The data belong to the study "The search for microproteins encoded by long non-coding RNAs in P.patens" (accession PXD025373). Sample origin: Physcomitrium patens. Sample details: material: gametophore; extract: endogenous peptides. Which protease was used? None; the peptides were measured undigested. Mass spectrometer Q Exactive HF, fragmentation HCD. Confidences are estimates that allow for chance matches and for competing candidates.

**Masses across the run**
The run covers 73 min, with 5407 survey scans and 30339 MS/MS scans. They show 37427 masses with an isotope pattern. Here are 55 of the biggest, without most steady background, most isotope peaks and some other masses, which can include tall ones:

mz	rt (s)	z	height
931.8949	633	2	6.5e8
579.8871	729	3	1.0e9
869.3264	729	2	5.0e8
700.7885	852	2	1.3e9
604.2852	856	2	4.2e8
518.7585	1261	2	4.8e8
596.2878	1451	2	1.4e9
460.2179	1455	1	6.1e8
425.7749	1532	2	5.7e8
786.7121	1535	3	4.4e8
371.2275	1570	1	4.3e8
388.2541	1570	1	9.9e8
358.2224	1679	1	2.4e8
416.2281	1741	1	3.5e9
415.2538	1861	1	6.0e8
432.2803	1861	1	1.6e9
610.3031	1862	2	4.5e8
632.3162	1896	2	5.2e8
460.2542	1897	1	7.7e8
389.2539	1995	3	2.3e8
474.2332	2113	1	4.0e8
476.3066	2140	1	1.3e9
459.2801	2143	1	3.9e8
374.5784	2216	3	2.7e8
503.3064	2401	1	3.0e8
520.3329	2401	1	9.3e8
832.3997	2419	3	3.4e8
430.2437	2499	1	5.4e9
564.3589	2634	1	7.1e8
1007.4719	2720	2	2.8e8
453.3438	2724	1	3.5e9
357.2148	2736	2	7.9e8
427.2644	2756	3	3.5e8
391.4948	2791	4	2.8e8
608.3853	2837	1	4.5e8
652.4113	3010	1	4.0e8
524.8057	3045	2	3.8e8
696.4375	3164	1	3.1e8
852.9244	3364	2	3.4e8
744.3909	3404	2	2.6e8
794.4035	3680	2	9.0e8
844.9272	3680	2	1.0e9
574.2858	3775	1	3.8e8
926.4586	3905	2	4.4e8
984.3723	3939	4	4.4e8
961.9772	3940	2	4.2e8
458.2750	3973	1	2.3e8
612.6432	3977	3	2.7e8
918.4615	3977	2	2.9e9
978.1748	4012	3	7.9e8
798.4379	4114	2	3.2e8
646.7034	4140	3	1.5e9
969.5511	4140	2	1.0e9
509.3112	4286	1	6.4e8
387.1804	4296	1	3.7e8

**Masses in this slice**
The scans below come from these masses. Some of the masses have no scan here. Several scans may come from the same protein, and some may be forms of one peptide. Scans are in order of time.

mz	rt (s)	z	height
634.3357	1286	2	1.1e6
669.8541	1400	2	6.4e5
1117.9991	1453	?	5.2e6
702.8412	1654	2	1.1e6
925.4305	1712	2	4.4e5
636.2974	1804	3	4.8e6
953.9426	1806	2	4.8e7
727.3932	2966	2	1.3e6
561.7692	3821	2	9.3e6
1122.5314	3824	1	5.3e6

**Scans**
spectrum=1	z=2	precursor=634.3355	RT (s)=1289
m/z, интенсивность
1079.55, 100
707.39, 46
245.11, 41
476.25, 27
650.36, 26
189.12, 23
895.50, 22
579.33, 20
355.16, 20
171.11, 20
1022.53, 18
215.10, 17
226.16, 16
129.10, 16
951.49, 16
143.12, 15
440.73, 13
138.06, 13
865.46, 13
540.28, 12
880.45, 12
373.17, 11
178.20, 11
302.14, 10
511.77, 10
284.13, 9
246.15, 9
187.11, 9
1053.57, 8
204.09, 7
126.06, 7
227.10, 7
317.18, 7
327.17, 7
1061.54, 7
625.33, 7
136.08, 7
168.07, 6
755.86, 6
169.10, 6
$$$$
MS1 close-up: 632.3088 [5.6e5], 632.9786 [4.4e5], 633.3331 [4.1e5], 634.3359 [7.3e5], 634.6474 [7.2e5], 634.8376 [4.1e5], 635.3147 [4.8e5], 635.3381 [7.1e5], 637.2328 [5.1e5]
What it could be:
- VDSAPKPNAAAGLG, firm, 99%
Peak labels:
189.12	y(2)
246.15	y(3)
317.18	y(4)
895.50	y(10)
1053.57	y(12)
215.10	b(2)
302.14	b(3)
373.17	b(4)
880.45	b(9)
440.73	b(9)(2+)
951.49	b(10)
476.25	b(10)(2+)
1022.53	b(11)
511.77	b(11)(2+)
1079.55	b(12)
540.28	b(12)(2+)
171.11	y(2)-H2O
284.13	b(3)-H2O
355.16	b(4)-H2O
1061.54	b(12)-H2O
187.11	a(2)
625.33	precursor-H2O(2+)
169.10	internal AP
226.16	internal PK
579.33	internal PKPNAA

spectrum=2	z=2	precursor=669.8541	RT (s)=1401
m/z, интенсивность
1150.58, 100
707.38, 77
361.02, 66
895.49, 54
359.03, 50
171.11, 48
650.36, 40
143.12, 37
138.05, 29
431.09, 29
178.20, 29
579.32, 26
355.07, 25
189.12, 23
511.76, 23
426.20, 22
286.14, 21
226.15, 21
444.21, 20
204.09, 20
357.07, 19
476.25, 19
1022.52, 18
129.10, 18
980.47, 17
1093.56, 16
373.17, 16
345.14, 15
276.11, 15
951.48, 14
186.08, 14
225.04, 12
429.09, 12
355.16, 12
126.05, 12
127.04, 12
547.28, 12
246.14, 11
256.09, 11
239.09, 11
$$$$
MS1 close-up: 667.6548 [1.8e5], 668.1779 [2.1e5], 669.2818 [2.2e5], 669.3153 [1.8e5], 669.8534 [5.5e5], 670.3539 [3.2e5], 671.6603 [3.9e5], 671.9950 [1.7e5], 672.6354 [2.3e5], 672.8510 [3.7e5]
Against scan 1, this peptide measures about 71.04 Da heavier. Recurring here: that scan's y(2), y(3) and y(10). Shifted by that mass, divided by the ion's charge: scan 1's b(2) to 286.14 (b(3) here), b(3) to 373.17 (b(4) here), b(4) to 444.21 (b(5) here), b(9) to 951.48 (b(10) here), b(9)(2+) to 476.25 (b(10)(2+) here).
What it could be:
- AVDSAPKPNAAAGLG, firm, 99%
Peak labels:
189.12	y(2)
246.14	y(3)
895.49	y(10)
171.11	b(2)
286.14	b(3)
373.17	b(4)
444.21	b(5)
951.48	b(10)
476.25	b(10)(2+)
1022.52	b(11)
511.76	b(11)(2+)
1093.56	b(12)
547.28	b(12)(2+)
1150.58	b(13)
355.16	b(4)-H2O
426.20	b(5)-H2O
143.12	a(2)
226.15	internal PK
579.32	internal PKPNAA

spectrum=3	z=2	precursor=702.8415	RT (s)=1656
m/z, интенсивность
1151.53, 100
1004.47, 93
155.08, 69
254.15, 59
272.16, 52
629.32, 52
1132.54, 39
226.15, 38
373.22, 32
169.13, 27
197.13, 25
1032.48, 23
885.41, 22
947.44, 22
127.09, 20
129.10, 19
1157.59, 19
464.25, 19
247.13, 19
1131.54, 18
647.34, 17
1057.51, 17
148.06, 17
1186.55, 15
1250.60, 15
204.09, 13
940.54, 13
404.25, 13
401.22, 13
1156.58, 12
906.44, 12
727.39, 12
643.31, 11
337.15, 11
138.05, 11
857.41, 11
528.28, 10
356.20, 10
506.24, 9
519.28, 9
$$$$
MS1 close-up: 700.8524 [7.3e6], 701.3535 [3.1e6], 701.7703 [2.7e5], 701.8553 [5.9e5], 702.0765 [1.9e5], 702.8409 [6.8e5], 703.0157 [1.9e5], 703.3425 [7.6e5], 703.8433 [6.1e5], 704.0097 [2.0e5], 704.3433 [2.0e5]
What it could be:
- GPVFGGNEGADKGVT, firm, 99%
Peak labels:
404.25	y(4)
519.28	y(5)
647.34	y(7)
947.44	y(10)
1004.47	y(11)
1151.53	y(12)
1250.60	y(13)
155.08	b(2)
254.15	b(3)
401.22	b(4)
1186.55	b(13)
643.31	b(14)(2+)
127.09	a(2)
226.15	a(3)
373.22	a(4)
169.13	internal PV-CO
197.13	internal PV

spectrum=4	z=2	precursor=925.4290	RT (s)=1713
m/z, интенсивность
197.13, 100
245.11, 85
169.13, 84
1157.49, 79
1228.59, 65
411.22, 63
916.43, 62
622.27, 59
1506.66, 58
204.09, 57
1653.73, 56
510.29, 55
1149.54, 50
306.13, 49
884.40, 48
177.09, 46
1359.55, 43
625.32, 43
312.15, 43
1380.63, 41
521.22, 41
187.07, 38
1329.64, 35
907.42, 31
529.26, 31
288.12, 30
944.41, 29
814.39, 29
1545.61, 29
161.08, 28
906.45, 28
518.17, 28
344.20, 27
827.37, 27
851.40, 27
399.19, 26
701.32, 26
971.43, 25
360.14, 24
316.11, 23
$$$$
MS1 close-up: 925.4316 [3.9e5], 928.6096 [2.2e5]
What it could be:
- PVFGGNEGADKGVTGTGTGE, good, 90%
Peak labels:
306.13	y(3)
521.22	y(6)
622.27	y(7)
906.45	y(10)
1149.54	y(13)
1506.66	y(17)
1653.73	y(18)
827.37	y(18)(2+)
197.13	b(2)
344.20	b(3)
701.32	b(7)
944.41	b(10)
1228.59	b(13)
1329.64	b(14)
187.07	y(2)-H2O
288.12	y(3)-H2O
814.39	b(18)-H2O(2+)
169.13	a(2)
916.43	precursor-H2O(2+)

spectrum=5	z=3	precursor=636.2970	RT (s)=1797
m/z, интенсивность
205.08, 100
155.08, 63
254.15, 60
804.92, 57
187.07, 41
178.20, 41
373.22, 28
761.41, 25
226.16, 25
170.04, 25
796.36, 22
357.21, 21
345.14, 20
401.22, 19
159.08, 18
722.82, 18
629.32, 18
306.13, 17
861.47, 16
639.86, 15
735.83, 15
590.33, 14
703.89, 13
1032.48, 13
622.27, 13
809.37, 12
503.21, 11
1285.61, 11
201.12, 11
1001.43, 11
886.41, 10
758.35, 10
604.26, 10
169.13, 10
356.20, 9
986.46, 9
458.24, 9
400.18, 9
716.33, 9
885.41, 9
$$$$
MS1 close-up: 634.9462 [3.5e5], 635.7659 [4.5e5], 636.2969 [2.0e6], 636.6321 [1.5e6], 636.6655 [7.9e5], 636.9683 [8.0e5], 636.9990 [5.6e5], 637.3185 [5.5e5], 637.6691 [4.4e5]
Compared with scan 4, the neutral mass is about 57.03 Da heavier. Recurring here: scan 4's y(3) and y(7). Shifted by that mass: that scan's b(2) to 254.15 (b(3) here), b(3) to 401.22 (b(4) here), b(7) to 758.35 (b(8) here), b(10) to 1001.43 (b(11) here), b(13) to 1285.61 (b(14) here).
What it could be:
- GPVFGGNEGADKGVTGTGTGE, firm, 99%
Peak labels:
205.08	y(2)
306.13	y(3)
622.27	y(7)
155.08	b(2)
254.15	b(3)
401.22	b(4)
458.24	b(5)
629.32	b(7)
758.35	b(8)
886.41	b(10)
1001.43	b(11)
1285.61	b(14)
187.07	y(2)-H2O
345.14	y(4)-H2O
503.21	y(6)-H2O
604.26	y(7)-H2O
716.33	y(16)-H2O(2+)
226.16	a(3)
373.22	a(4)
159.08	internal TG
201.12	internal VT

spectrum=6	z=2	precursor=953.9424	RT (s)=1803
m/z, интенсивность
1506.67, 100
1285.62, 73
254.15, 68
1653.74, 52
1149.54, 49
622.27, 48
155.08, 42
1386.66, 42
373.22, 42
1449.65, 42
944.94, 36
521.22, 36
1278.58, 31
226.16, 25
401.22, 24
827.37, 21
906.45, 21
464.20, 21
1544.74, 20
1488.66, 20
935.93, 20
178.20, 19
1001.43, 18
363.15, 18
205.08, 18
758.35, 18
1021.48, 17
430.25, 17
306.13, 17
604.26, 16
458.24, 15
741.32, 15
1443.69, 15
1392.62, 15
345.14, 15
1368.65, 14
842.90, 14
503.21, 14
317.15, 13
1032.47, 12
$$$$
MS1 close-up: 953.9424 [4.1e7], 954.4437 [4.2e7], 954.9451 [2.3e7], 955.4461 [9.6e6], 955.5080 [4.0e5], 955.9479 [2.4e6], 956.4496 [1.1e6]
Same neutral mass as scan 5, at another charge and at about the same time. Shared peaks include that scan's b(4), b(5), b(8), b(11), b(14), y(2), y(3) and y(7).
What it could be:
- GPVFGGNEGADKGVTGTGTGE, firm, 99%
Peak labels:
205.08	y(2)
306.13	y(3)
363.15	y(4)
464.20	y(5)
521.22	y(6)
622.27	y(7)
906.45	y(10)
1021.48	y(11)
1149.54	y(13)
1278.58	y(14)
1392.62	y(15)
1449.65	y(16)
1506.67	y(17)
1653.74	y(18)
827.37	y(18)(2+)
155.08	b(2)
254.15	b(3)
401.22	b(4)
458.24	b(5)
758.35	b(8)
1001.43	b(11)
1285.62	b(14)
1386.66	b(15)
1443.69	b(16)
1544.74	b(17)
345.14	y(4)-H2O
503.21	y(6)-H2O
604.26	y(7)-H2O
1488.66	y(17)-H2O
741.32	b(8)-NH3
1368.65	b(15)-H2O
842.90	b(19)-H2O(2+)
226.16	a(3)
373.22	a(4)
430.25	a(5)
944.94	precursor-H2O(2+)
317.15	internal TGTG

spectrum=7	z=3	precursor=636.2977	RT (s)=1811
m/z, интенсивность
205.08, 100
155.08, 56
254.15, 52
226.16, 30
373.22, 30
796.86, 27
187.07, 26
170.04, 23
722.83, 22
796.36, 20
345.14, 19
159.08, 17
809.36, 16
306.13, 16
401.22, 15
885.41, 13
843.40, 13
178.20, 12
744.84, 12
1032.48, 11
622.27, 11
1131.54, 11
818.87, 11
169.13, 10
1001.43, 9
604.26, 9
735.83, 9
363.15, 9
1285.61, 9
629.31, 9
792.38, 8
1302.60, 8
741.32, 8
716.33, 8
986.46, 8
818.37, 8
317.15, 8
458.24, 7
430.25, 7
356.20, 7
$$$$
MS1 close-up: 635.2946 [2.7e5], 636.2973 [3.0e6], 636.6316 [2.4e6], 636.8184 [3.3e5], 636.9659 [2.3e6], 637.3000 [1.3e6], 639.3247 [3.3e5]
The same neutral mass as scan 6, in a different charge state and at about the same time. Recurring here: scan 6's b(3), b(4), b(5), b(11), y(2), y(3), y(4) and y(7).
What it could be:
- GPVFGGNEGADKGVTGTGTGE, firm, 99%
Peak labels:
205.08	y(2)
306.13	y(3)
363.15	y(4)
622.27	y(7)
155.08	b(2)
254.15	b(3)
401.22	b(4)
458.24	b(5)
1001.43	b(11)
187.07	y(2)-H2O
345.14	y(4)-H2O
604.26	y(7)-H2O
1131.54	y(13)-H2O
744.84	y(17)-H2O(2+)
818.37	y(18)-H2O(2+)
741.32	b(8)-NH3
792.38	b(18)-H2O(2+)
226.16	a(3)
373.22	a(4)
430.25	a(5)
159.08	internal TG
317.15	internal TGTG
818.87	y(18)-H2O(2+) M+1

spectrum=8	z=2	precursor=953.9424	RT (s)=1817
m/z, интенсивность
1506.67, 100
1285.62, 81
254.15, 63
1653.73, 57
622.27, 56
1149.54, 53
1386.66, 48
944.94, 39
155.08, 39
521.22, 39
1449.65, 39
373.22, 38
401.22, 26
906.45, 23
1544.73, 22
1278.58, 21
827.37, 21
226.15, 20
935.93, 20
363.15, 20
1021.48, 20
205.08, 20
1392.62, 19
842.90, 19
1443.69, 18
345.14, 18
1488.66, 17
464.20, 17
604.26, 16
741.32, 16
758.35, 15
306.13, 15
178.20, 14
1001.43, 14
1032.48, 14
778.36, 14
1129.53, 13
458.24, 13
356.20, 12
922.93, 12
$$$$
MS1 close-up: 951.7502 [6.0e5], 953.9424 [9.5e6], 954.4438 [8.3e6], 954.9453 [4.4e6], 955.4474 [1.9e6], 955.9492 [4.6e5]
The same precursor as scan 6 and at about the same time. Recurring here: scan 6's y(11), y(13), y(14), y(15), y(16), y(17), y(18) and y(18)(2+).
What it could be:
- GPVFGGNEGADKGVTGTGTGE, firm, 99%
Peak labels:
205.08	y(2)
306.13	y(3)
363.15	y(4)
464.20	y(5)
521.22	y(6)
622.27	y(7)
778.36	y(9)
906.45	y(10)
1021.48	y(11)
1149.54	y(13)
1278.58	y(14)
1392.62	y(15)
1449.65	y(16)
1506.67	y(17)
1653.73	y(18)
827.37	y(18)(2+)
155.08	b(2)
254.15	b(3)
401.22	b(4)
458.24	b(5)
758.35	b(8)
1001.43	b(11)
1129.53	b(12)
1285.62	b(14)
1386.66	b(15)
1443.69	b(16)
1544.73	b(17)
345.14	y(4)-H2O
604.26	y(7)-H2O
1488.66	y(17)-H2O
741.32	b(8)-NH3
842.90	b(19)-H2O(2+)
226.15	a(3)
373.22	a(4)
944.94	precursor-H2O(2+)

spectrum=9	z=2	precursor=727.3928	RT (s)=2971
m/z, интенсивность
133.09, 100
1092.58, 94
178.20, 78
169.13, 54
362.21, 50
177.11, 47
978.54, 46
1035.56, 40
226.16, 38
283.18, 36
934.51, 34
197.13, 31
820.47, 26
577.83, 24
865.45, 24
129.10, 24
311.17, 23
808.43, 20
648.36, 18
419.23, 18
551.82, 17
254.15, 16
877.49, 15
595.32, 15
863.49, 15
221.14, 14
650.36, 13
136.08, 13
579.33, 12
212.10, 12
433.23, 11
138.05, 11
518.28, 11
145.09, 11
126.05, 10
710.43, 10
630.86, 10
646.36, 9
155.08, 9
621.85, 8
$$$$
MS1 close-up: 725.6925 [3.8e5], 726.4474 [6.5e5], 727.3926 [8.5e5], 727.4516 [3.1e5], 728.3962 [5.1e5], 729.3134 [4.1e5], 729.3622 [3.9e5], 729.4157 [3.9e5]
What it could be:
- SAPKPNAAAGLGGPVF, good, 90%
Peak labels:
362.21	y(3)
419.23	y(4)
646.36	y(7)
648.36	y(14)(2+)
595.32	b(6)
808.43	b(9)
865.45	b(10)
433.23	b(10)(2+)
978.54	b(11)
1035.56	b(12)
518.28	b(12)(2+)
1092.58	b(13)
212.10	internal GGP
254.15	internal GPV
311.17	internal GGPV
579.33	internal PKPNAA

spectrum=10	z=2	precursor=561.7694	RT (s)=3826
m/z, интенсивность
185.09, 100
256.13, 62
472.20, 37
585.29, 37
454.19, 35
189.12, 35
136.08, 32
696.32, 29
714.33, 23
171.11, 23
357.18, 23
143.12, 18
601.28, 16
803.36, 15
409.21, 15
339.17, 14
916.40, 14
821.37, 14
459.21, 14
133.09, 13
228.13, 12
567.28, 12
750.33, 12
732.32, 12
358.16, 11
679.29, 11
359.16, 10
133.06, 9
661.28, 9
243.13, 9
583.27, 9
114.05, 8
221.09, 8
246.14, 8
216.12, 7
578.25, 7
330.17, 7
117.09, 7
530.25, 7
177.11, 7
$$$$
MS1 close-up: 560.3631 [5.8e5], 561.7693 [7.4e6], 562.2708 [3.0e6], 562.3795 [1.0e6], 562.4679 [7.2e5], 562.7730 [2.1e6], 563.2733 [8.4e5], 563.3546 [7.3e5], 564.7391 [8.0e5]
What it could be:
- [Acetyl]-AAATDLEYGLG, firm, 99%
Peak labels:
189.12	y(2)
246.14	y(3)
409.21	y(4)
114.05	b(1)
185.09	b(2)
256.13	b(3)
357.18	b(4)
472.20	b(5)
585.29	b(6)
714.33	b(7)
171.11	y(2)-H2O
339.17	b(4)-H2O
454.19	b(5)-H2O
567.28	b(6)-H2O
696.32	b(7)-H2O
916.40	b(9)-H2O
228.13	a(3)
221.09	internal YG
243.13	internal LE
330.17	internal TDL
358.16	internal DLE
359.16	internal AATD
459.21	internal TDLE
136.08	Imm-Y

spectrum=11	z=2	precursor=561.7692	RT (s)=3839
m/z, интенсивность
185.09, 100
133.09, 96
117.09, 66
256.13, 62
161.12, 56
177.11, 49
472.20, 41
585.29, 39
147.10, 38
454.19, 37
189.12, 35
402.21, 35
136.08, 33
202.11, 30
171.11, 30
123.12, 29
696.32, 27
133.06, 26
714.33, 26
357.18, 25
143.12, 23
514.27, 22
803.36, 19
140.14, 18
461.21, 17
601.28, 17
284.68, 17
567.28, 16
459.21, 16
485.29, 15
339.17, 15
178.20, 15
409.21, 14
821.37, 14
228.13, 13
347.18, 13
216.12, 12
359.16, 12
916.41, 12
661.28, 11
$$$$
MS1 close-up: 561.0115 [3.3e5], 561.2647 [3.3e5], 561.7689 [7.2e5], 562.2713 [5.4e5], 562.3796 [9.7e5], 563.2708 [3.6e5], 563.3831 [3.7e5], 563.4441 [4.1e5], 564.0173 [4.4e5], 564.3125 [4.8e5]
The same precursor as scan 10 and at about the same time. The peaks in common include that scan's b(2), b(3), b(4), b(5), b(6), b(7), y(2) and y(4).
What it could be:
- [Acetyl]-AAATDLEYGLG, firm, 99%
Peak labels:
189.12	y(2)
409.21	y(4)
185.09	b(2)
256.13	b(3)
357.18	b(4)
472.20	b(5)
585.29	b(6)
714.33	b(7)
171.11	y(2)-H2O
339.17	b(4)-H2O
454.19	b(5)-H2O
567.28	b(6)-H2O
696.32	b(7)-H2O
916.41	b(9)-H2O
228.13	a(3)
359.16	internal AATD
459.21	internal TDLE
136.08	Imm-Y

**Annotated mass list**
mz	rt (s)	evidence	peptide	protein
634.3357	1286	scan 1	VDSAPKPNAAAGLG	Uncharacterized protein (A0A2K1L3H9)
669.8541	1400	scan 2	AVDSAPKPNAAAGLG	Uncharacterized protein (A0A2K1L3H9)
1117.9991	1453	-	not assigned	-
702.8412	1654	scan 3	GPVFGGNEGADKGVT	Uncharacterized protein (A0A2K1L3H9)
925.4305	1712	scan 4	PVFGGNEGADKGVTGTGTGE	Uncharacterized protein (A0A2K1L3H9)
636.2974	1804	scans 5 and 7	GPVFGGNEGADKGVTGTGTGE	Uncharacterized protein (A0A2K1L3H9)
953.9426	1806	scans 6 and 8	GPVFGGNEGADKGVTGTGTGE	Uncharacterized protein (A0A2K1L3H9)
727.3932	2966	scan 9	SAPKPNAAAGLGGPVF	Uncharacterized protein (A0A2K1L3H9)
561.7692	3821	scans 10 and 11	[Acetyl]-AAATDLEYGLG	Uncharacterized protein (A0A2K1I9U6)
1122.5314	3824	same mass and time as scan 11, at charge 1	[Acetyl]-AAATDLEYGLG	Uncharacterized protein (A0A2K1I9U6)

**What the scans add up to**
- Scans 1, 2, 3, 4, 5, 6, 7, 8 and 9: 6 peptides of Uncharacterized protein (PHYPA_003383, A0A2K1L3H9). These scans cover residues 103-138 of its 138 residues.